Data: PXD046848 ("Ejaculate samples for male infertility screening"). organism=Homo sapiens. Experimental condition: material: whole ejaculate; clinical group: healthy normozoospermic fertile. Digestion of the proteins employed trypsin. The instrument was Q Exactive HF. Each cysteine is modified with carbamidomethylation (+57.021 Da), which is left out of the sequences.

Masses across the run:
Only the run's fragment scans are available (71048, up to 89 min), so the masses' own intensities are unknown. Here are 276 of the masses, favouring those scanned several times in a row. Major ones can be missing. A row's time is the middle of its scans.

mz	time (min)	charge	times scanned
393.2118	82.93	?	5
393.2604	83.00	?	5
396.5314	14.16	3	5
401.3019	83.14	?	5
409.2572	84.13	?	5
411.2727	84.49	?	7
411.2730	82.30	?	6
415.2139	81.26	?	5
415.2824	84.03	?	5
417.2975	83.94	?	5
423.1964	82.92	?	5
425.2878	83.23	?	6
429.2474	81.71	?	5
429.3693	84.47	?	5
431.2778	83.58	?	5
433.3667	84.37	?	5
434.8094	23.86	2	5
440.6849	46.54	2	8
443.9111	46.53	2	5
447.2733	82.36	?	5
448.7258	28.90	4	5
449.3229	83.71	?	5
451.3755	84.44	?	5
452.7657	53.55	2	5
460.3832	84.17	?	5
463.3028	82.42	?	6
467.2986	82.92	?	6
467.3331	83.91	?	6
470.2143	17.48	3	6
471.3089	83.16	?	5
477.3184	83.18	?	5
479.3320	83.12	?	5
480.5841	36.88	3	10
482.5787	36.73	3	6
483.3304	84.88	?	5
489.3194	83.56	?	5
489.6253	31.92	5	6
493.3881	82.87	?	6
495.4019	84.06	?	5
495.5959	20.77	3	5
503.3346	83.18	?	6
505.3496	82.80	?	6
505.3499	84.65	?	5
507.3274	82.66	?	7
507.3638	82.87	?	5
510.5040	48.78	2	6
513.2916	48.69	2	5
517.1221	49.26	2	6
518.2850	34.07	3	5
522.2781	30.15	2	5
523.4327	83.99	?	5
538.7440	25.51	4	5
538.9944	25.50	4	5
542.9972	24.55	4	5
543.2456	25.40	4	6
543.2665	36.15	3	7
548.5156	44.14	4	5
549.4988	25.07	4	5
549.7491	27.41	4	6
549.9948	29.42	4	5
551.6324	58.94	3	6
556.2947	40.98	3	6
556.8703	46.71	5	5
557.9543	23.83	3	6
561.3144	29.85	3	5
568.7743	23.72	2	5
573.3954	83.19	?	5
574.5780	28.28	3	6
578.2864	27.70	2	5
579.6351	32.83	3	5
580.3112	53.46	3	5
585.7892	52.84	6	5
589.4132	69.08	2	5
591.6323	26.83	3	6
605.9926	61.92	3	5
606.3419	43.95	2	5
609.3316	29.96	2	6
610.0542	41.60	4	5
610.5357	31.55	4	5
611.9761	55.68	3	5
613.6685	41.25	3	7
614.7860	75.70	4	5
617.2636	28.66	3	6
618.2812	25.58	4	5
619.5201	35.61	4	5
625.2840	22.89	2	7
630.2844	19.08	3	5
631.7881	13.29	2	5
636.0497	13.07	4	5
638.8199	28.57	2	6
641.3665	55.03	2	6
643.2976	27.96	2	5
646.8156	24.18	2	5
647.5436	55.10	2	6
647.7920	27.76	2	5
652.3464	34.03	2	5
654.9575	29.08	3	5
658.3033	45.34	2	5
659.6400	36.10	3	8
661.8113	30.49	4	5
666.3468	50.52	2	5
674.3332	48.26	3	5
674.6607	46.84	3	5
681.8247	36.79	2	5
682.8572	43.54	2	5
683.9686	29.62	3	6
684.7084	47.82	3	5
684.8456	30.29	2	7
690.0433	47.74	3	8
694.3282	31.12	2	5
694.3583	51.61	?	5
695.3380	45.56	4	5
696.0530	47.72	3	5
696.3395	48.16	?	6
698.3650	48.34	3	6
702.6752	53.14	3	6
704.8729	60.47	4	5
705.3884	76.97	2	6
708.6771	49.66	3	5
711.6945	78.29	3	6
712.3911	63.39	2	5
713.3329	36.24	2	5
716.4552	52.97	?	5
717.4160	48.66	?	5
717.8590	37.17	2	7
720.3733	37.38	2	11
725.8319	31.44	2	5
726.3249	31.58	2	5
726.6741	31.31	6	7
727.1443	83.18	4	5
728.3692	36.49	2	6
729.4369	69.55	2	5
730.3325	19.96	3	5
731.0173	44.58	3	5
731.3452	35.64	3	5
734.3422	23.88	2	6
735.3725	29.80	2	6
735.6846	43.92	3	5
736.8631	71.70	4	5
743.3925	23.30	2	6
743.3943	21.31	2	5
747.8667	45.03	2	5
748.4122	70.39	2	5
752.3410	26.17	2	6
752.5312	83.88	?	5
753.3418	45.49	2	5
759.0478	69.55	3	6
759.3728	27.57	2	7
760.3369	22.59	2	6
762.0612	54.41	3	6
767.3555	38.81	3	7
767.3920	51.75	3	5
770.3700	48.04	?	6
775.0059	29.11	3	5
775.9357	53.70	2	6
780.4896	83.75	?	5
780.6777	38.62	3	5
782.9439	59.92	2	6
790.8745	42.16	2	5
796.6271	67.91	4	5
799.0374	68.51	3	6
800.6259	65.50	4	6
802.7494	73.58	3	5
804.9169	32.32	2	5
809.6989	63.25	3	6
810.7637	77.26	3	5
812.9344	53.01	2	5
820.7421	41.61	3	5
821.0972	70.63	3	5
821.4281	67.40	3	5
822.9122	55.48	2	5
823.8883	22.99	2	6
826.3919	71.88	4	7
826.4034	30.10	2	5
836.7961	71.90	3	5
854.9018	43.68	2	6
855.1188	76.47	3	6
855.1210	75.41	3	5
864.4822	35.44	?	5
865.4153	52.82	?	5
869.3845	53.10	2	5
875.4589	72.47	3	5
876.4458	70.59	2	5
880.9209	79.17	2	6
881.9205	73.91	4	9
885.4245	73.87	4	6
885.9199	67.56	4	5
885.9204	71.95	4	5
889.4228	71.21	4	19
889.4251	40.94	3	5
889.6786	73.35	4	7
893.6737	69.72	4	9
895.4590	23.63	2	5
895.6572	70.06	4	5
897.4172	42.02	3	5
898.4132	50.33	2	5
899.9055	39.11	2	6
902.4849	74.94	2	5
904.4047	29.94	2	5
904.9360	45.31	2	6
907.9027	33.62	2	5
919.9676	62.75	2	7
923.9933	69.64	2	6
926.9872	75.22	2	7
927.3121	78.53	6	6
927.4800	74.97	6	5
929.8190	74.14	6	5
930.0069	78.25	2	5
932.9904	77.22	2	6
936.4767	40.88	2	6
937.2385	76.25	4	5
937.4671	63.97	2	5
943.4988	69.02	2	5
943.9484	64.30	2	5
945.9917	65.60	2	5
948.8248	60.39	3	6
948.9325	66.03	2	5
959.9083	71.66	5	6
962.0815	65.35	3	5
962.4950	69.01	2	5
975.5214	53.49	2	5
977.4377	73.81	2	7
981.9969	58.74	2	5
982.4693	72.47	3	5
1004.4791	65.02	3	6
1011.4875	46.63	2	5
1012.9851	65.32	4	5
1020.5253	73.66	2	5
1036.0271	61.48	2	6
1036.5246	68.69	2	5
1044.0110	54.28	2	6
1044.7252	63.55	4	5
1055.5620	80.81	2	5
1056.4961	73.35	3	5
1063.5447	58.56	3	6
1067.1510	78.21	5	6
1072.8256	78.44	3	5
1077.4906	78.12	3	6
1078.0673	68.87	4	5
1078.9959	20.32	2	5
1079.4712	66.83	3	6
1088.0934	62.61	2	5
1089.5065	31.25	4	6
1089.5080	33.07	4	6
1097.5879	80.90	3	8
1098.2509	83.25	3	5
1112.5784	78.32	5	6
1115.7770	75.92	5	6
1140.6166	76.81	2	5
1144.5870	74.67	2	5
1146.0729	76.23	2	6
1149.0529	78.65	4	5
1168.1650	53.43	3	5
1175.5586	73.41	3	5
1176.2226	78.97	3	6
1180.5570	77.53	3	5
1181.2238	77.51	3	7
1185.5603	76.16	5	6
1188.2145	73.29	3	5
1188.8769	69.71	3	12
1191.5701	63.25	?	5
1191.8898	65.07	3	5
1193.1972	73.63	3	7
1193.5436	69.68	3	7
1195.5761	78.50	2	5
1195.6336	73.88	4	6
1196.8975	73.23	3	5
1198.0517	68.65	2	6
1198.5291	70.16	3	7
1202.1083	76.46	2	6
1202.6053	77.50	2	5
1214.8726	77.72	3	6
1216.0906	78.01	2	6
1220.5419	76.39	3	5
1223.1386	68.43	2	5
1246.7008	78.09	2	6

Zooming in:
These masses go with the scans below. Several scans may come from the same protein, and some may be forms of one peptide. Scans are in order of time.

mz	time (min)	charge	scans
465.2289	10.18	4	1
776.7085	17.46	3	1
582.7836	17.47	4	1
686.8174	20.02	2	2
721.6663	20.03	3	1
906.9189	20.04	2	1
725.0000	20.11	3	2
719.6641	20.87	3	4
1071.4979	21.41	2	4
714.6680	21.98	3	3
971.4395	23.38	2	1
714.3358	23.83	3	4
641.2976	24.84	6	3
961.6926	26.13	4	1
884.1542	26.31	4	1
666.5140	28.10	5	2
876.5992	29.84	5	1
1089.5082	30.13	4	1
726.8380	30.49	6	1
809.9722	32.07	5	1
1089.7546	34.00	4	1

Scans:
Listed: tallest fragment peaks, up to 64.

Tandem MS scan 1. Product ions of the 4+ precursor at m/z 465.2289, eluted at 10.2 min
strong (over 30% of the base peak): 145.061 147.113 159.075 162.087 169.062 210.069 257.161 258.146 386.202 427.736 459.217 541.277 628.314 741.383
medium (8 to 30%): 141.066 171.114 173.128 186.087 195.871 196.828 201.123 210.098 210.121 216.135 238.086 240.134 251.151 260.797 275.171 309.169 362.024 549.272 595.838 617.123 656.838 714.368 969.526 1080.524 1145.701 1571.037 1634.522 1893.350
Peaks accounted for: 147.113 -> y1 +K; 275.171 -> y2 +Q; 541.277 -> y4 +HE; 628.314 -> y5 +S; 741.383 -> y6 +L; 427.736 -> y7²⁺ +L; 656.838 -> y11²⁺; 714.368 -> y12²⁺ +D; 145.061 -> b2 +SG; 257.161 -> y2-H2O; 258.146 -> y2-NH3; 386.202 -> y3-H2O; 1080.524 -> y9-NH3; 141.066 -> int SA-H2O; 159.075 -> int SA; 173.128 -> int LS-CO; 186.087 -> int GQ; 201.123 -> int LS; 216.135 -> int SK; 459.217 -> int DSKQ
Proposed peptide: SGQSADSKQDLLSHEQK (0.99)

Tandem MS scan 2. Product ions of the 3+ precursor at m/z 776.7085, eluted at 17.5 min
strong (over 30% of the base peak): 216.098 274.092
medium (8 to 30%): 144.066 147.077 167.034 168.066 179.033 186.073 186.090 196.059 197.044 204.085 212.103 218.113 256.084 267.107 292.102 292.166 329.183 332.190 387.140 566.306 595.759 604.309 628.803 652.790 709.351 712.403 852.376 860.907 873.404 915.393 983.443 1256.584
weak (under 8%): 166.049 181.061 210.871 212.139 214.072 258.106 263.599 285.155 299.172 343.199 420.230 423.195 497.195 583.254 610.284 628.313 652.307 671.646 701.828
Peaks accounted for: 147.077 -> y1 +Q; 218.113 -> y2 +A; 292.166 -> b2 +YK; 420.230 -> b3 +Q; 852.376 -> b7; 595.759 -> b10²⁺ +SHN; 652.307 -> b11²⁺ +I; 701.828 -> b12²⁺ +V; 873.404 -> b15²⁺ +ITE; 299.172 -> y3-H2O
Proposed peptide: YKQESSESHNIVITEHEVAQ (0.90)

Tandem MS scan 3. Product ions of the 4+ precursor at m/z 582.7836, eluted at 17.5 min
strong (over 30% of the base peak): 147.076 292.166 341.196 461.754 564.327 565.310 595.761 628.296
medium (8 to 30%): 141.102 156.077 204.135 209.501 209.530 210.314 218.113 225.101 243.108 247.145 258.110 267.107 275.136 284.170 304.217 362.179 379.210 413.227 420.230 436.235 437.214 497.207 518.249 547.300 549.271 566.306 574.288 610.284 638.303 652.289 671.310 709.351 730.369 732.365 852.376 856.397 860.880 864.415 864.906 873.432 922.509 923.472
The same neutral mass as scan 2, in a different charge state and at about the same time. Shared peaks include scan 2's b2, b3, b7, b10²⁺, y1 and y2.
Peaks accounted for: 147.076 -> y1 +Q; 218.113 -> y2 +A; 292.166 -> b2 +YK; 420.230 -> b3 +Q; 549.271 -> b4 +E; 275.136 -> b4²⁺; 852.376 -> b7 +SSE; 595.761 -> b10²⁺ +SHN; 652.289 -> b11²⁺ +I; 873.432 -> b15²⁺; 628.296 -> b16³⁺ +H; 671.310 -> b17³⁺ +E; 730.369 -> y13-NH3²⁺; 864.415 -> b15-H2O²⁺; 864.906 -> b15-NH3²⁺; 437.214 -> int HEVA
Proposed peptide: YKQESSESHNIVITEHEVAQ (0.99)

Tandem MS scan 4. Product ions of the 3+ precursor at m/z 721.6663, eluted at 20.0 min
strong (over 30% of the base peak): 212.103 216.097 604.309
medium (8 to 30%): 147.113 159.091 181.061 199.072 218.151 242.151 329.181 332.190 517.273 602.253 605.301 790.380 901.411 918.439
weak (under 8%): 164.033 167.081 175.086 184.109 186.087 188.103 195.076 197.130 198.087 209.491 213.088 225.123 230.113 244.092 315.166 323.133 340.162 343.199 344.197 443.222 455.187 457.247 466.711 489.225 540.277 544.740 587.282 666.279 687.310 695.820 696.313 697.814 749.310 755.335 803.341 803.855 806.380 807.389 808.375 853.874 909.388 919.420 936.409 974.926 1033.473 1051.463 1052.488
Peaks accounted for: 147.113 -> y1 +K; 218.151 -> y2 +A; 332.190 -> y3 +N; 517.273 -> y5 +GQ; 604.309 -> y6 +S; 790.380 -> y7 +W; 918.439 -> y8 +Q; 697.814 -> y12²⁺; 803.341 -> y14²⁺ +PN; 853.874 -> y15²⁺ +T; 216.097 -> b2 +SQ; 329.181 -> b3 +I; 457.247 -> b4 +Q; 315.166 -> y3-NH3; 443.222 -> y4-NH3; 587.282 -> y6-NH3; 901.411 -> y8-NH3; 909.388 -> y16-NH3²⁺; 198.087 -> b2-H2O; 199.072 -> b2-NH3; 540.277 -> b5-H2O; 188.103 -> a2; 184.109 -> int PN-CO; 186.087 -> int GQ; 212.103 -> int PN; 230.113 -> int QT; 242.151 -> int QI; 340.162 -> int PNQ; 343.199 -> int IQT; 159.091 -> imm. W
Proposed peptide: SQIQTPNPNQDQWSGQNAK with a sodium ion in place of a proton (+21.982 Da); the site is not settled (0.90)

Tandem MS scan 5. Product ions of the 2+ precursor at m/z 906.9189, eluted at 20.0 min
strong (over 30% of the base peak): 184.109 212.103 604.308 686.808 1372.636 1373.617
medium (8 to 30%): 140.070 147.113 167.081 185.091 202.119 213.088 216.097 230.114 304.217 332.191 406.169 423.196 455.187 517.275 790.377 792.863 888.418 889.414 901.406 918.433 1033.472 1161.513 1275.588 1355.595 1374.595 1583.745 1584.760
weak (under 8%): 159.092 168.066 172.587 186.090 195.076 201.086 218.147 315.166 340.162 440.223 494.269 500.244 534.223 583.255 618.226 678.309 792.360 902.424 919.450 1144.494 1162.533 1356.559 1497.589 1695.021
Compared with scan 4, the neutral mass is about 350.15 Da lighter. Shared peaks include scan 4's y1, y2, y3, y5, y6, y7 and y8.
Peaks accounted for: 147.113 -> y1 +K; 218.147 -> y2 +A; 332.191 -> y3 +N; 517.275 -> y5 +GQ; 604.308 -> y6 +S; 790.377 -> y7 +W; 918.433 -> y8 +Q; 1033.472 -> y9 +D; 1161.513 -> y10 +Q; 1275.588 -> y11 +N; 1372.636 -> y12 +P; 686.808 -> y12²⁺; 1583.745 -> y14 +PN; 792.360 -> y14²⁺; 230.114 -> b2 +QT; 315.166 -> y3-NH3; 500.244 -> y5-NH3; 901.406 -> y8-NH3; 1144.494 -> y10-NH3; 1355.595 -> y12-NH3; 678.309 -> y12-NH3²⁺; 212.103 -> b2-H2O; 213.088 -> b2-NH3; 423.196 -> b4-H2O; 202.119 -> a2; 340.162 -> int PNQ; 455.187 -> int PNQD; 159.092 -> imm. W; 792.863 -> y14²⁺ iso1; 1584.760 -> y14 iso1
Proposed peptide: QTPNPNQDQWSGQNAK (0.99)

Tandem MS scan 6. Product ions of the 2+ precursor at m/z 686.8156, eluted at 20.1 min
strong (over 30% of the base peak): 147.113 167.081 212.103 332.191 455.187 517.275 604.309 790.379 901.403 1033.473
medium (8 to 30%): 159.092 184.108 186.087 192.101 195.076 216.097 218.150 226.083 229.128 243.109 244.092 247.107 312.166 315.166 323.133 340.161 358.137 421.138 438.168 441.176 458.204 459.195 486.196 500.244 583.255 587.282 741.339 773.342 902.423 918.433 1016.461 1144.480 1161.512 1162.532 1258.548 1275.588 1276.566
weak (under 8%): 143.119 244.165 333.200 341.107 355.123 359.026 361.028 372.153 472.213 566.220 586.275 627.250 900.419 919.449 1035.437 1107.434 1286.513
Relative to scan 5, the neutral mass is about 440.21 Da lighter. Shared peaks include that scan's y3, y5, y6, y7, y8, y9, y10 and y11.
Peaks accounted for: 147.113 -> y1 +K; 218.150 -> y2 +A; 332.191 -> y3 +N; 517.275 -> y5 +GQ; 604.309 -> y6 +S; 790.379 -> y7 +W; 918.433 -> y8 +Q; 1033.473 -> y9 +D; 1161.512 -> y10 +Q; 1275.588 -> y11 +N; 212.103 -> b2 +PN; 340.161 -> b3 +Q; 455.187 -> b4 +D; 583.255 -> b5 +Q; 315.166 -> y3-NH3; 500.244 -> y5-NH3; 587.282 -> y6-NH3; 900.419 -> y8-H2O; 901.403 -> y8-NH3; 1016.461 -> y9-NH3; 1144.480 -> y10-NH3; 1258.548 -> y11-NH3; 195.076 -> b2-NH3; 323.133 -> b3-NH3; 438.168 -> b4-NH3; 566.220 -> b5-NH3; 184.108 -> a2; 312.166 -> a3; 186.087 -> int GQ; 216.097 -> int QD-CO; 243.109 -> int NQ; 244.092 -> int QD; 358.137 -> int NQD; 372.153 -> int QDQ; 459.195 -> int QWSG; 486.196 -> int NQDQ; 159.092 -> imm. W
Proposed peptide: PNQDQWSGQNAK (0.99)

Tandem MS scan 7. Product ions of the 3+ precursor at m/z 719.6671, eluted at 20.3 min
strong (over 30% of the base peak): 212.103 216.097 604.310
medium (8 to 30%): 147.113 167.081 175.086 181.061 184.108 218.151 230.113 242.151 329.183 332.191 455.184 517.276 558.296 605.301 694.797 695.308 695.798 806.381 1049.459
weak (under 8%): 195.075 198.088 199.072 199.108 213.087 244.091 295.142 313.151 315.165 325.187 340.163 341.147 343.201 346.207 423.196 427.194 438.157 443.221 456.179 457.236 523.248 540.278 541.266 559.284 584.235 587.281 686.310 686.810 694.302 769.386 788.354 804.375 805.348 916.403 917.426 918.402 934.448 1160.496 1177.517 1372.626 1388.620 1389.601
Compared with scan 4, the neutral mass is about 6.00 Da lighter. Recurring here: scan 4's b2, b3, b4, y1, y2, y3, y5 and y6.
Peaks accounted for: 147.113 -> y1 +K; 218.151 -> y2 +A; 332.191 -> y3 +N; 517.276 -> y5 +GQ; 604.310 -> y6 +S; 806.381 -> y7 +W[+15.9949]; 934.448 -> y8 +Q; 1049.459 -> y9 +D; 1177.517 -> y10 +Q; 1388.620 -> y12 +PN; 216.097 -> b2 +SQ; 329.183 -> b3 +I; 457.236 -> b4 +Q; 558.296 -> b5 +T; 769.386 -> b7 +PN; 315.165 -> y3-NH3; 443.221 -> y4-NH3; 587.281 -> y6-NH3; 788.354 -> y7-H2O; 917.426 -> y8-NH3; 1160.496 -> y10-NH3; 686.310 -> y12-NH3²⁺; 198.088 -> b2-H2O; 199.072 -> b2-NH3; 540.278 -> b5-H2O; 541.266 -> b5-NH3; 184.108 -> int PN-CO; 199.108 -> int TP; 212.103 -> int PN; 230.113 -> int QT; 242.151 -> int QI; 244.091 -> int QD; 295.142 -> int TPN-H2O; 313.151 -> int TPN; 325.187 -> int IQT-H2O; 340.163 -> int PNQ; 343.201 -> int IQT; 686.810 -> y12-NH3²⁺ iso1
Proposed peptide: SQIQTPNPNQDQW[+15.9949]SGQNAK (0.90)

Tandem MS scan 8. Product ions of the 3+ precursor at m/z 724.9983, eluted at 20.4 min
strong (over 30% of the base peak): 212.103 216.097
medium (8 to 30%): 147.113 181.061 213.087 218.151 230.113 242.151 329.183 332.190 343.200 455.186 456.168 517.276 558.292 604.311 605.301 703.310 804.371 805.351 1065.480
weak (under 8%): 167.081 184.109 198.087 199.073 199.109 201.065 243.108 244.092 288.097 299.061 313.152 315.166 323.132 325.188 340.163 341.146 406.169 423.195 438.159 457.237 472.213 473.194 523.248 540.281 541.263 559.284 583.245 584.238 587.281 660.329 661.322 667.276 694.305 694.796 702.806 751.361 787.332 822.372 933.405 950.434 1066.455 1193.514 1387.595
Against scan 4, the neutral mass is about 10.00 Da heavier. Recurring here: that scan's b2, b3, b4, y1, y2, y3, y5 and y6. Moved by the same mass, divided by the ion's charge: that scan's y12²⁺ to 702.806.
Peaks accounted for: 147.113 -> y1 +K; 218.151 -> y2 +A; 332.190 -> y3 +N; 517.276 -> y5 +GQ; 604.311 -> y6 +S; 822.372 -> y7 +W[+31.9898]; 950.434 -> y8 +Q; 1065.480 -> y9 +D; 1193.514 -> y10 +Q; 702.806 -> y12²⁺ +PN; 216.097 -> b2 +SQ; 329.183 -> b3 +I; 457.237 -> b4 +Q; 558.292 -> b5 +T; 315.166 -> y3-NH3; 587.281 -> y6-NH3; 804.371 -> y7-H2O; 805.351 -> y7-NH3; 933.405 -> y8-NH3; 1387.595 -> y12-NH3; 694.305 -> y12-NH3²⁺; 198.087 -> b2-H2O; 199.073 -> b2-NH3; 540.281 -> b5-H2O; 541.263 -> b5-NH3; 751.361 -> b7-H2O; 184.109 -> int PN-CO; 199.109 -> int TP; 212.103 -> int PN; 230.113 -> int QT; 242.151 -> int QI; 243.108 -> int NQ; 244.092 -> int QD; 313.152 -> int TPN; 325.188 -> int IQT-H2O; 340.163 -> int PNQ; 343.200 -> int IQT; 455.186 -> int PNQD; 583.245 -> int PNQDQ
Proposed peptide: SQIQTPNPNQDQW[+31.9898]SGQNAK (0.90)

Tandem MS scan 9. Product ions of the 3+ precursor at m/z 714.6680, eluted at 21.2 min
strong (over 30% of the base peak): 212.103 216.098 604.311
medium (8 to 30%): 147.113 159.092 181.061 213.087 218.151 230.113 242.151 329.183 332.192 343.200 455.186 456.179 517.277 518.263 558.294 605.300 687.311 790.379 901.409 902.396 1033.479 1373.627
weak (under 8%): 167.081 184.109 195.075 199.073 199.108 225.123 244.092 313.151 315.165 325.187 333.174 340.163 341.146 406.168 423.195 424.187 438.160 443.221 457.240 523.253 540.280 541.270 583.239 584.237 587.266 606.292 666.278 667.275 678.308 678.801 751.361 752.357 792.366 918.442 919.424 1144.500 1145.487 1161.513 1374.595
Against scan 7, this peptide measures about 15.00 Da lighter. Recurring here: scan 7's b3, b4, b5, y1, y2, y3, y5 and y6. Shifted by that mass: scan 7's y12 to 1373.627.
Peaks accounted for: 147.113 -> y1 +K; 218.151 -> y2 +A; 332.192 -> y3 +N; 517.277 -> y5 +GQ; 604.311 -> y6 +S; 790.379 -> y7 +W; 918.442 -> y8 +Q; 1033.479 -> y9 +D; 1161.513 -> y10 +Q; 1373.627 -> y12 +PN[+0.9840]; 687.311 -> y12²⁺; 216.098 -> b2 +SQ; 329.183 -> b3 +I; 457.240 -> b4 +Q; 558.294 -> b5 +T; 315.165 -> y3-NH3; 443.221 -> y4-NH3; 901.409 -> y8-NH3; 1144.500 -> y10-NH3; 678.308 -> y12-H2O²⁺; 678.801 -> y12-NH3²⁺; 199.073 -> b2-NH3; 540.280 -> b5-H2O; 541.270 -> b5-NH3; 751.361 -> b7-H2O; 752.357 -> b7-NH3; 184.109 -> int PN-CO; 199.108 -> int TP; 212.103 -> int PN; 213.087 -> int PN[+0.9840]; 230.113 -> int QT; 242.151 -> int QI; 244.092 -> int N[+0.9840]Q; 313.151 -> int TPN; 325.187 -> int IQT-H2O; 341.146 -> int PN[+0.9840]Q; 343.200 -> int IQT; 424.187 -> int PNPN[+0.9840]; 584.237 -> int PN[+0.9840]QDQ; 667.275 -> int PNPN[+0.9840]QD; 159.092 -> imm. W
Proposed peptide: SQIQTPNPN[+0.9840]QDQWSGQNAK (0.75) or SQIQTPNPNQ[+0.9840]DQWSGQNAK (0.15)

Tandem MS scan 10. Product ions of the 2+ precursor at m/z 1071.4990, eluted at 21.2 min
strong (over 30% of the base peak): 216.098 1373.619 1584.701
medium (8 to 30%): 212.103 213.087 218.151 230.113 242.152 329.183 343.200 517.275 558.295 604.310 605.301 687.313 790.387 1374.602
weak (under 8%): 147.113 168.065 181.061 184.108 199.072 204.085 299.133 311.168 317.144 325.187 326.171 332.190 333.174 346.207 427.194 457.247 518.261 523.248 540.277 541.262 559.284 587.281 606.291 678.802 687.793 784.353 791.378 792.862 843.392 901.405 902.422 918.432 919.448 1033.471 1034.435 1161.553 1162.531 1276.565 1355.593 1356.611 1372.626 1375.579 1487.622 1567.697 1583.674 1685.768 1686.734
Relative to scan 7, the neutral mass is about 15.00 Da lighter. Recurring here: that scan's b3, b4, b5, y1, y2, y3, y5 and y6. Shifted by that mass: that scan's y12 to 1373.619.
Peaks accounted for: 147.113 -> y1 +K; 218.151 -> y2 +A; 332.190 -> y3 +N; 517.275 -> y5 +GQ; 604.310 -> y6 +S; 790.387 -> y7 +W; 918.432 -> y8 +Q; 1033.471 -> y9 +D; 1276.565 -> y11 +N[+0.9840]Q; 1373.619 -> y12 +P; 687.313 -> y12²⁺; 1487.622 -> y13 +N; 1584.701 -> y14 +P; 792.862 -> y14²⁺; 1685.768 -> y15 +T; 843.392 -> y15²⁺; 216.098 -> b2 +SQ; 329.183 -> b3 +I; 457.247 -> b4 +Q; 558.295 -> b5 +T; 587.281 -> y6-NH3; 901.405 -> y8-NH3; 1355.593 -> y12-H2O; 678.802 -> y12-NH3²⁺; 1567.697 -> y14-NH3; 784.353 -> y14-NH3²⁺; 199.072 -> b2-NH3; 311.168 -> b3-H2O; 540.277 -> b5-H2O; 541.262 -> b5-NH3; 184.108 -> int PN-CO; 212.103 -> int PN; 213.087 -> int PN[+0.9840]; 230.113 -> int QT; 242.152 -> int QI; 325.187 -> int IQT-H2O; 343.200 -> int IQT
Proposed peptide: SQIQTPNPN[+0.9840]QDQWSGQNAK (0.55) or SQIQTPNPNQ[+0.9840]DQWSGQNAK (0.30) or SQIQTPNPNQDQ[+0.9840]WSGQNAK (0.10)

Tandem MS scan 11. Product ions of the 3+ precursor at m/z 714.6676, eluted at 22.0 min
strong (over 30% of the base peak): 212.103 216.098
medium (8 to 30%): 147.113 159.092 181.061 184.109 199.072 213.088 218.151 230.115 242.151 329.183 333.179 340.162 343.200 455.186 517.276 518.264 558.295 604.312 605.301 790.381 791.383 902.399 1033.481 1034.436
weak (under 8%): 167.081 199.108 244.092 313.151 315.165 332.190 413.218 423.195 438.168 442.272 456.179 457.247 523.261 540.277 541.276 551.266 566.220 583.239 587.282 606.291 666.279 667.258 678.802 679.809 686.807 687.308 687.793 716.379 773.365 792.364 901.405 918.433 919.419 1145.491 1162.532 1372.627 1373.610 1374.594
Peaks accounted for: 147.113 -> y1 +K; 218.151 -> y2 +A; 333.179 -> y3 +N[+0.9840]; 518.264 -> y5 +GQ; 605.301 -> y6 +S; 791.383 -> y7 +W; 919.419 -> y8 +Q; 1034.436 -> y9 +D; 1162.532 -> y10 +Q; 1373.610 -> y12 +PN; 687.308 -> y12²⁺; 216.098 -> b2 +SQ; 329.183 -> b3 +I; 457.247 -> b4 +Q; 558.295 -> b5 +T; 315.165 -> y3-H2O; 587.282 -> y6-H2O; 773.365 -> y7-H2O; 901.405 -> y8-H2O; 902.399 -> y8-NH3; 1145.491 -> y10-NH3; 678.802 -> y12-NH3²⁺; 199.072 -> b2-NH3; 540.277 -> b5-H2O; 184.109 -> int PN-CO; 199.108 -> int TP; 212.103 -> int PN; 230.115 -> int QT; 242.151 -> int QI; 313.151 -> int TPN; 340.162 -> int PNQ; 343.200 -> int IQT; 159.092 -> imm. W
Proposed peptide: SQIQTPNPNQDQWSGQN[+0.9840]AK (0.45) or SQIQTPNPNQDQWSGQNAK isolated at M+1 (0.15) or SQIQTPNPN[+0.9840]QDQWSGQNAK (0.15) or SQIQTPNPNQ[+0.9840]DQWSGQNAK (0.10)

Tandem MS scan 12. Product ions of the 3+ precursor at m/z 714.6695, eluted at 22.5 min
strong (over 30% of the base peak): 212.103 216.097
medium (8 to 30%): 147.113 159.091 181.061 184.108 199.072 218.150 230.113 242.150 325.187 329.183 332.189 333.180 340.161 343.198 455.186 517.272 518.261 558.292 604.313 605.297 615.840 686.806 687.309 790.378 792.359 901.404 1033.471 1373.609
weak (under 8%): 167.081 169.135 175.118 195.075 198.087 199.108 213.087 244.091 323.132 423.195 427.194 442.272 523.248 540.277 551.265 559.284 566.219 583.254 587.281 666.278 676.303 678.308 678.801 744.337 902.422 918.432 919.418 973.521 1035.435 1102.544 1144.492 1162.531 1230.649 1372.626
Peaks accounted for: 147.113 -> y1 +K; 218.150 -> y2 +A; 332.189 -> y3 +N; 517.272 -> y5 +GQ; 604.313 -> y6 +S; 790.378 -> y7 +W; 918.432 -> y8 +Q; 1033.471 -> y9 +D; 1372.626 -> y12 +PNQ; 686.806 -> y12²⁺; 792.359 -> y14²⁺ +PN; 216.097 -> b2 +SQ; 329.183 -> b3 +I; 558.292 -> b5 +QT; 587.281 -> y6-NH3; 901.404 -> y8-NH3; 1144.492 -> y10-NH3; 678.308 -> y12-NH3²⁺; 198.087 -> b2-H2O; 199.072 -> b2-NH3; 540.277 -> b5-H2O; 184.108 -> int PN-CO; 199.108 -> int TP; 212.103 -> int PN; 230.113 -> int QT; 242.150 -> int QI; 244.091 -> int QD; 325.187 -> int IQT-H2O; 340.161 -> int PNQ; 343.198 -> int IQT; 423.195 -> int PNPN; 455.186 -> int PNQD; 159.091 -> imm. W; 687.309 -> y12²⁺ iso1
Proposed peptide: SQIQTPNPNQDQWSGQNAK isolated at M+1 (0.45) or SQIQTPNPN[+0.9840]QDQWSGQNAK (0.25) or SQIQTPNPNQ[+0.9840]DQWSGQNAK (0.10)

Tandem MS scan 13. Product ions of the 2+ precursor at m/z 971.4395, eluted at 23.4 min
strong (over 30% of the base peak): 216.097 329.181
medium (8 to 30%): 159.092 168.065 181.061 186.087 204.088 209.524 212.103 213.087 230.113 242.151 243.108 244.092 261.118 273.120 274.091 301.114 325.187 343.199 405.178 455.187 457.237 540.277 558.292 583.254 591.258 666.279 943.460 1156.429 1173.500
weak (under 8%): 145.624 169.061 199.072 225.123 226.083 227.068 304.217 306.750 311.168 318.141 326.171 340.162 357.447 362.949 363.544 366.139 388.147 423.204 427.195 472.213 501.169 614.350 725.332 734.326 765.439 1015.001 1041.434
Against scan 7, the neutral mass is about 215.12 Da lighter. Shared peaks include scan 7's b2, b3, b4 and b5. Shifted by that mass: scan 7's y7 to 591.258 (y5 here), y12 to 1173.500 (y10 here).
Peaks accounted for: 261.118 -> y2 +QN; 318.141 -> y3 +G; 405.178 -> y4 +S; 591.258 -> y5 +W; 1173.500 -> y10; 216.097 -> b2 +SQ; 329.181 -> b3 +I; 457.237 -> b4 +Q; 558.292 -> b5 +T; 243.108 -> y2-H2O; 244.092 -> y2-NH3; 301.114 -> y3-NH3; 388.147 -> y4-NH3; 199.072 -> b2-NH3; 311.168 -> b3-H2O; 540.277 -> b5-H2O; 273.120 -> int SGQ; 325.187 -> int IQT-H2O; 340.162 -> int PNQ; 343.199 -> int IQT; 455.187 -> int PNQD; 159.092 -> imm. W
Proposed peptide: SQIQTPNPNQDQWSGQN (0.99)

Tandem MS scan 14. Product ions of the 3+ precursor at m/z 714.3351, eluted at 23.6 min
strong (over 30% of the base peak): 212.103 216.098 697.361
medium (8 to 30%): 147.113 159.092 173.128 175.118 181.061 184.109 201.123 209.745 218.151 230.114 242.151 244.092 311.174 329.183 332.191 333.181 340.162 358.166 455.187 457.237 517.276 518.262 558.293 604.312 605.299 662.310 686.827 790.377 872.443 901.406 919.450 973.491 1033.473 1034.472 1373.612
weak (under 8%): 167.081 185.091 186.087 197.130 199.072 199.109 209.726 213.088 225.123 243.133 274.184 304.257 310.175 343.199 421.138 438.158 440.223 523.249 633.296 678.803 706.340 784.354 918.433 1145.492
Against scan 7, this peptide measures about 16.00 Da lighter. The peaks in common include that scan's b3, b4, b5, y1, y2, y3, y5 and y6. Shifted by that mass: scan 7's y7 to 790.377, y8 to 918.433, y9 to 1033.473.
Peaks accounted for: 147.113 -> y1 +K; 218.151 -> y2 +A; 332.191 -> y3 +N; 517.276 -> y5 +GQ; 604.312 -> y6 +S; 790.377 -> y7 +W; 918.433 -> y8 +Q; 1033.473 -> y9 +D; 686.827 -> y12²⁺ +PNQ; 216.098 -> b2 +SQ; 329.183 -> b3 +I; 457.237 -> b4 +Q; 558.293 -> b5 +T; 201.123 -> y2-NH3; 901.406 -> y8-NH3; 199.072 -> b2-NH3; 311.174 -> b3-H2O; 184.109 -> int PN-CO; 186.087 -> int GQ; 199.109 -> int TP; 212.103 -> int PN; 230.114 -> int QT; 242.151 -> int QI; 244.092 -> int QD; 340.162 -> int PNQ; 343.199 -> int IQT; 455.187 -> int PNQD; 159.092 -> imm. W
Proposed peptide: SQIQTPNPNQDQWSGQNAK (0.99)

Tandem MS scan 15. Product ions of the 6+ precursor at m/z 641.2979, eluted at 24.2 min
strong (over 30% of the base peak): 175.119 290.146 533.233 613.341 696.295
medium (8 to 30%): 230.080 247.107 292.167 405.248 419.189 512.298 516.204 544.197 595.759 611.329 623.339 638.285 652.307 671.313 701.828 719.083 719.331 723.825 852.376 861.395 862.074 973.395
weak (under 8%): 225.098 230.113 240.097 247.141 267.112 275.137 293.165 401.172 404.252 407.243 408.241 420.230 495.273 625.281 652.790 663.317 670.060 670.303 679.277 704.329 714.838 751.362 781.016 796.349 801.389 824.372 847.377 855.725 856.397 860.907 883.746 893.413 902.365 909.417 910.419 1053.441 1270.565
Relative to scan 3, the neutral mass is about 1514.64 Da heavier. Shared peaks include scan 3's b2, b3, b4²⁺, b7, b10²⁺ and b17³⁺.
Peaks accounted for: 175.119 -> y1 +R; 290.146 -> y2 +D; 419.189 -> y3 +E; 533.233 -> y4 +N; 696.295 -> y5 +Y; 1053.441 -> y8 +TQQ; 292.167 -> b2 +YK; 420.230 -> b3 +Q; 275.137 -> b4²⁺ +E; 852.376 -> b7 +SSE; 595.759 -> b10²⁺ +SHN; 652.307 -> b11²⁺ +I; 701.828 -> b12²⁺ +V; 671.313 -> b17³⁺; 704.329 -> b18³⁺ +V; 1270.565 -> b22²⁺; 847.377 -> b22³⁺; 401.172 -> y3-H2O; 516.204 -> y4-NH3; 679.277 -> y5-NH3; 638.285 -> parent-H2O⁶⁺; 225.098 -> int SH; 230.113 -> int TQ
Proposed peptide: YKQESSESHNIVITEHEVAQDDHLTQQYNEDR (0.99)

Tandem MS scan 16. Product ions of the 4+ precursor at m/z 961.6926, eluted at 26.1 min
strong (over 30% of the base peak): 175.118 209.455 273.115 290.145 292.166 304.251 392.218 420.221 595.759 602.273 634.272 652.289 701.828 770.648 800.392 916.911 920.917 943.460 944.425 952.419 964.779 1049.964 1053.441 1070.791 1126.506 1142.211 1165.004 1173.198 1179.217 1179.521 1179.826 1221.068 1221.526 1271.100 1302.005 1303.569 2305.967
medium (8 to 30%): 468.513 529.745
Relative to scan 15, the neutral mass is about 1.00 Da heavier. Recurring here: that scan's b2, b3, b10²⁺, b12²⁺, y1, y2 and y8.
Peaks accounted for: 175.118 -> y1 +R; 290.145 -> y2 +D; 952.419 -> y7; 1053.441 -> y8 +T; 916.911 -> y15²⁺; 1049.964 -> y17²⁺ +HE; 1165.004 -> y19²⁺ +TE; 1221.526 -> y20²⁺ +I; 1271.100 -> y21²⁺ +V; 920.917 -> y31⁴⁺; 292.166 -> b2 +YK; 420.221 -> b3 +Q; 595.759 -> b10²⁺; 1303.569 -> b11 +I; 652.289 -> b11²⁺; 701.828 -> b12²⁺ +V; 964.779 -> b25³⁺; 273.115 -> y2-NH3; 800.392 -> b14-NH3²⁺
Proposed peptide: YKQESSESHNIVITEHEVAQ[+0.9840]DDHLTQQYNEDR (0.70) or YKQESSESHNIVITEHEVAQDDHLTQQYNEDR isolated at M+1 (0.10)

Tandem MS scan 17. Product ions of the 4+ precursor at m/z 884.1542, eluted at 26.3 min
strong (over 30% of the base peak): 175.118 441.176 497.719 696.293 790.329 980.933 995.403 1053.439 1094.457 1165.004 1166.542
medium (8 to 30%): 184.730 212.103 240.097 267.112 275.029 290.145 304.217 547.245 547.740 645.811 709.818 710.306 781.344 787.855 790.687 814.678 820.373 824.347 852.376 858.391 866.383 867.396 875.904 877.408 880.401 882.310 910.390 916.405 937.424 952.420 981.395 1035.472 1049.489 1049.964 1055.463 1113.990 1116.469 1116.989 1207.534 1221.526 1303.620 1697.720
Peaks accounted for: 175.118 -> y1 +R; 290.145 -> y2 +D; 696.293 -> y5 +YNE; 824.347 -> y6 +Q; 952.420 -> y7 +Q; 1053.439 -> y8 +T; 1166.542 -> y9 +L; 1303.620 -> y10 +H; 709.818 -> y11²⁺ +D; 916.405 -> y15²⁺; 980.933 -> y16²⁺ +E; 1113.990 -> y18²⁺ +EH; 240.097 -> b2-H2O; 882.310 -> b8-NH3; 441.176 -> b8-H2O²⁺; 995.403 -> b9-NH3; 497.719 -> b9-H2O²⁺; 1094.457 -> b10-NH3; 547.245 -> b10-H2O²⁺; 547.740 -> b10-NH3²⁺; 645.811 -> b12-NH3²⁺; 1049.489 -> b19-H2O²⁺; 1049.964 -> b19-NH3²⁺
Proposed peptide: QESSESHNIVIT[-18.0106]EHEVAQDDHLTQQYNEDR (0.15) or QESSES[-18.0106]HNIVITEHEVAQDDHLTQQYNEDR (0.15) or QES[-18.0106]SESHNIVITEHEVAQDDHLTQQYNEDR (0.15) or QESS[-18.0106]ESHNIVITEHEVAQDDHLTQQYNEDR (0.15)

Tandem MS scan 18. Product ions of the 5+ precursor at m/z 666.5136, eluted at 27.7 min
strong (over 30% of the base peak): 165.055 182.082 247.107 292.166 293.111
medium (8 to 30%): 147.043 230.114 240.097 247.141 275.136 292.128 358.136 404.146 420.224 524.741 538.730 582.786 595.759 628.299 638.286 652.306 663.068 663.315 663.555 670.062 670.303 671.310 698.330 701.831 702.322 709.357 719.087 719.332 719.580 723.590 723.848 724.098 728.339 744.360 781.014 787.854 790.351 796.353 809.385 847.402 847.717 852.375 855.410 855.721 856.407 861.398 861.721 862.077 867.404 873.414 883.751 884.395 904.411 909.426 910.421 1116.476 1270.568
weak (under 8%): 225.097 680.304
Against scan 15, this peptide measures about 514.21 Da lighter. Shared peaks include that scan's b3, b4²⁺, b7, b10²⁺, b11²⁺, b12²⁺, b17³⁺ and b22²⁺. Shifted by that mass: scan 15's y5 to 182.082 (y1 here).
Peaks accounted for: 182.082 -> y1 +Y; 904.411 -> y7; 292.166 -> b2 +YK; 420.224 -> b3 +Q; 275.136 -> b4²⁺ +E; 852.375 -> b7 +SSE; 538.730 -> b9²⁺ +SH; 595.759 -> b10²⁺ +N; 652.306 -> b11²⁺ +I; 701.831 -> b12²⁺ +V; 873.414 -> b15²⁺ +ITE; 628.299 -> b16³⁺ +H; 671.310 -> b17³⁺ +E; 1270.568 -> b22²⁺; 847.402 -> b22³⁺; 292.128 -> y2-H2O; 293.111 -> y2-NH3
Proposed peptide: YKQESSESHNIVITEHEVAQDDHLTQQY (0.99)

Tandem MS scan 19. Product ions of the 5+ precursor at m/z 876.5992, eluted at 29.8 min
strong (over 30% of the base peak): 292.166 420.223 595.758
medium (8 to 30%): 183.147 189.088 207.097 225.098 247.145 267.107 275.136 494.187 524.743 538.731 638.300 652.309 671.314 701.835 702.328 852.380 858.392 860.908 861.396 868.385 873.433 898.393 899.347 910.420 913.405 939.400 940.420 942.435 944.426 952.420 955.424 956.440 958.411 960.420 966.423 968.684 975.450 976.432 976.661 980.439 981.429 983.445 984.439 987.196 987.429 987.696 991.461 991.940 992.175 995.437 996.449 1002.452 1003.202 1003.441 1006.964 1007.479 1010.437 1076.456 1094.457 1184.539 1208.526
Peaks accounted for: 207.097 -> y2 +ST; 955.424 -> y8; 1184.539 -> y20²⁺; 292.166 -> b2 +YK; 420.223 -> b3 +Q; 275.136 -> b4²⁺ +E; 852.380 -> b7 +SSE; 939.400 -> b8 +S; 1076.456 -> b9 +H; 538.731 -> b9²⁺; 595.758 -> b10²⁺ +N; 652.309 -> b11²⁺ +I; 701.835 -> b12²⁺ +V; 873.433 -> b15²⁺ +ITE; 671.314 -> b17³⁺ +HE; 189.088 -> y2-H2O
Proposed peptide: YKQESSESHNIVITEHEVAQDDHLTQQYNEDRNPIST and an aluminium ion in place of three protons (+23.958 Da), position not fixed by the fragments (0.40)

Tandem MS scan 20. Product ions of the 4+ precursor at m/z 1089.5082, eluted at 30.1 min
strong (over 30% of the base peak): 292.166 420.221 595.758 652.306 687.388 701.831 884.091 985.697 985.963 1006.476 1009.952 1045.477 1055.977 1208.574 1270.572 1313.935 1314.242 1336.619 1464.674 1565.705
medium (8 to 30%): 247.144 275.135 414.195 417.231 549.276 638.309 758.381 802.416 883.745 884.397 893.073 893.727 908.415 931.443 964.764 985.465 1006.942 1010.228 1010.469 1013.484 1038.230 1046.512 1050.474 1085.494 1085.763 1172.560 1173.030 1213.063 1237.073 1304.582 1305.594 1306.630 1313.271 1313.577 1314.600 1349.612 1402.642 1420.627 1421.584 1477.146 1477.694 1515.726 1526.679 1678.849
Relative to scan 15, the neutral mass is about 512.26 Da heavier. The peaks in common include scan 15's b2, b3, b4²⁺, b10²⁺, b11²⁺, b12²⁺ and b22²⁺. Moved by the same mass: scan 15's y1 to 687.388 (y6 here), y2 to 802.416 (y7 here), y3 to 931.443 (y8 here), y4 to 1045.477 (y9 here), y5 to 1208.574 (y10 here).
Peaks accounted for: 417.231 -> y4; 687.388 -> y6 +RN; 802.416 -> y7 +D; 931.443 -> y8 +E; 1045.477 -> y9 +N; 1208.574 -> y10 +Y; 1336.619 -> y11 +Q; 1464.674 -> y12 +Q; 1565.705 -> y13 +T; 1172.560 -> y20²⁺; 1237.073 -> y21²⁺ +E; 1305.594 -> y22²⁺ +H; 1420.627 -> y24²⁺ +TE; 292.166 -> b2 +YK; 420.221 -> b3 +Q; 549.276 -> b4 +E; 275.135 -> b4²⁺; 595.758 -> b10²⁺; 652.306 -> b11²⁺ +I; 1402.642 -> b12 +V; 701.831 -> b12²⁺; 1515.726 -> b13 +I; 758.381 -> b13²⁺; 1006.476 -> b17²⁺; 1213.063 -> b21²⁺; 1270.572 -> b22²⁺ +D; 893.073 -> b23³⁺ +H; 1313.577 -> b33³⁺; 414.195 -> int VAQD
Proposed peptide: YKQESSESHNIVITEHEVAQDDHLTQQYNEDRNPIST (0.99)

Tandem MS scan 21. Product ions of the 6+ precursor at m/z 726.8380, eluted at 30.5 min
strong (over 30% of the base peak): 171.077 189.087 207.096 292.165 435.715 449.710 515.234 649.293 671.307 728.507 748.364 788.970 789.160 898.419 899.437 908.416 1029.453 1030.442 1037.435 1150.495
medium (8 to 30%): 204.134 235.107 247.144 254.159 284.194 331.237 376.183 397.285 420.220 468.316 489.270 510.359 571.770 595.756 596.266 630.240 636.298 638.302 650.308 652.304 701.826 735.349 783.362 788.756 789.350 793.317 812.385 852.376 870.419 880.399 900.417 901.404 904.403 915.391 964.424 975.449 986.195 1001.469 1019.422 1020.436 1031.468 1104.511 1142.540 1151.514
Peaks accounted for: 207.096 -> y2 +ST; 292.165 -> b2 +YK; 420.220 -> b3 +Q; 636.298 -> b5 +ES; 852.376 -> b7 +SE; 595.756 -> b10²⁺ +SHN; 652.304 -> b11²⁺ +I; 701.826 -> b12²⁺ +V; 671.307 -> b17³⁺; 189.087 -> y2-H2O; 915.391 -> y8-NH3; 1029.453 -> y9-NH3; 515.234 -> y9-NH3²⁺; 596.266 -> y10-H2O²⁺; 900.417 -> y15-NH3²⁺
Proposed peptide: YKQESSESHNIVITEHEVAQDDHLTQQYNEDR[+0.9840]NPIST (0.35) or YKQESSESHNIVITEHEVAQDDHLTQQYNEDRNPIST isolated at M+1 (0.15) or YKQESSESHNIVITEHEVAQDDHLTQQYNEDRN[+0.9840]PIST (0.15) or YKQESSESHNIVITEHEVAQDDHLTQQYN[+0.9840]EDRNPIST (0.10)

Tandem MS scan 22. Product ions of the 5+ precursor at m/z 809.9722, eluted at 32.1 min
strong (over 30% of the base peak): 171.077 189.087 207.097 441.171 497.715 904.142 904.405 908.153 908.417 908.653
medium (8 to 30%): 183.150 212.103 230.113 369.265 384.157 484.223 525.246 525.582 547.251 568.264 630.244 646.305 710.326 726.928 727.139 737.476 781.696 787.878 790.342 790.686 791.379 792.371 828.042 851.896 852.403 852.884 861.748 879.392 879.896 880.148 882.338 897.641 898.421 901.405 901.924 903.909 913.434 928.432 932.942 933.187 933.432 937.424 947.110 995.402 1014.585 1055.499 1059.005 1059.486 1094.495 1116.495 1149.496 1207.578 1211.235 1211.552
Peaks accounted for: none
Proposed peptide: unidentified

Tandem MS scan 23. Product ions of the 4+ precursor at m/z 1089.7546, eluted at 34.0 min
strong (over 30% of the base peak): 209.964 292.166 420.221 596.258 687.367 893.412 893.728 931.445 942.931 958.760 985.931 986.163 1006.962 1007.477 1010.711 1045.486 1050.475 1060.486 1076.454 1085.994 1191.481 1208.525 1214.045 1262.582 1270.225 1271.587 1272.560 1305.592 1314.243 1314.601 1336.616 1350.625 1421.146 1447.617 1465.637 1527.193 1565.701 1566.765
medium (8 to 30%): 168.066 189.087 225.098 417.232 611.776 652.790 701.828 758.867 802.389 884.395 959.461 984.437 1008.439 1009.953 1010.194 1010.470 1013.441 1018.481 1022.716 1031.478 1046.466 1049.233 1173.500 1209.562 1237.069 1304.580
Relative to scan 20, the neutral mass is about 0.99 Da heavier. Recurring here: that scan's b3, y4, y8, y9, y11, y13, y21²⁺ and y22²⁺. Shifted by that mass, divided by the ion's charge: scan 20's b10²⁺ to 596.258, b11²⁺ to 652.790, b13²⁺ to 758.867, b17²⁺ to 1006.962, b23³⁺ to 893.412.
Peaks accounted for: 417.232 -> y4; 687.367 -> y6 +RN; 931.445 -> y8 +ED; 1045.486 -> y9 +N; 1336.616 -> y11 +QY; 1565.701 -> y13 +TQ; 1237.069 -> y21²⁺; 1305.592 -> y22²⁺ +H; 292.166 -> b2 +YK; 420.221 -> b3 +Q; 1076.454 -> b9; 1191.481 -> b10 +N[+0.9840]; 596.258 -> b10²⁺; 1304.580 -> b11 +I; 652.790 -> b11²⁺; 758.867 -> b13²⁺ +VI; 1006.962 -> b17²⁺; 893.412 -> b23³⁺; 1007.477 -> b26³⁺ +LTQ; 189.087 -> y2-H2O; 1447.617 -> y12-NH3; 1173.500 -> b10-H2O; 1262.582 -> b22-NH3²⁺; 225.098 -> int SH
Proposed peptide: YKQESSESHN[+0.9840]IVITEHEVAQDDHLTQQYNEDRNPIST (0.80)

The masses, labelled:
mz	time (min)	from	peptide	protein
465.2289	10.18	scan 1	SGQSADSKQDLLSHEQK	SEMG2
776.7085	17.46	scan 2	YKQESSESHNIVITEHEVAQ	SEMG2
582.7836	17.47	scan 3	YKQESSESHNIVITEHEVAQ	SEMG2
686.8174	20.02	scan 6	PNQDQWSGQNAK	SEMG2
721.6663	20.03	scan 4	SQIQTPNPNQDQWSGQNAK with a sodium ion in place of a proton (+21.982 Da); the site is not settled	SEMG2
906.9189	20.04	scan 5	QTPNPNQDQWSGQNAK	SEMG2
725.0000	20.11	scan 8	SQIQTPNPNQDQW[+31.9898]SGQNAK	SEMG2
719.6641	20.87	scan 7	SQIQTPNPNQDQW[+15.9949]SGQNAK	SEMG2
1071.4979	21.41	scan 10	SQIQTPNPN[+0.9840]QDQWSGQNAK (site uncertain)	SEMG2
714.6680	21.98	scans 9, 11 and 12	SQIQTPNPN[+0.9840]QDQWSGQNAK (site uncertain)	SEMG2
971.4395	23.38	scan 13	SQIQTPNPNQDQWSGQN	SEMG2
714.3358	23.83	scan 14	SQIQTPNPNQDQWSGQNAK	SEMG2
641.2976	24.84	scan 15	YKQESSESHNIVITEHEVAQDDHLTQQYNEDR	SEMG2
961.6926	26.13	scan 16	YKQESSESHNIVITEHEVAQ[+0.9840]DDHLTQQYNEDR (uncertain)	SEMG2, if the peptide is right
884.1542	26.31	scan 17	QESSESHNIVIT[-18.0106]EHEVAQDDHLTQQYNEDR (only a guess)	SEMG2, if the peptide is right
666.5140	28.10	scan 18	YKQESSESHNIVITEHEVAQDDHLTQQY	SEMG2
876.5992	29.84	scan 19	YKQESSESHNIVITEHEVAQDDHLTQQYNEDRNPIST with an aluminium ion in place of three protons (+23.958 Da); the site is not settled (only a guess)	SEMG2, if the peptide is right
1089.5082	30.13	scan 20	YKQESSESHNIVITEHEVAQDDHLTQQYNEDRNPIST	SEMG2
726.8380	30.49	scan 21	YKQESSESHNIVITEHEVAQDDHLTQQYNEDR[+0.9840]NPIST (only a guess)	SEMG2, if the peptide is right
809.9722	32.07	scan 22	no label	-
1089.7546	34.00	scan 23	YKQESSESHN[+0.9840]IVITEHEVAQDDHLTQQYNEDRNPIST (uncertain)	SEMG2, if the peptide is right

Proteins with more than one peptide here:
- Scans 1, 2, 3, 4, 5, 6, 7, 8, 9, 10, 11, 12, 13, 14, 15, 18 and 20: 9 peptides of Semenogelin-2 (SEMG2, Q02383). These scans cover residues 506-524, 527-543 and 546-582 of its 582 residues. Scans 16, 17, 19, 21 and 23 may belong here too.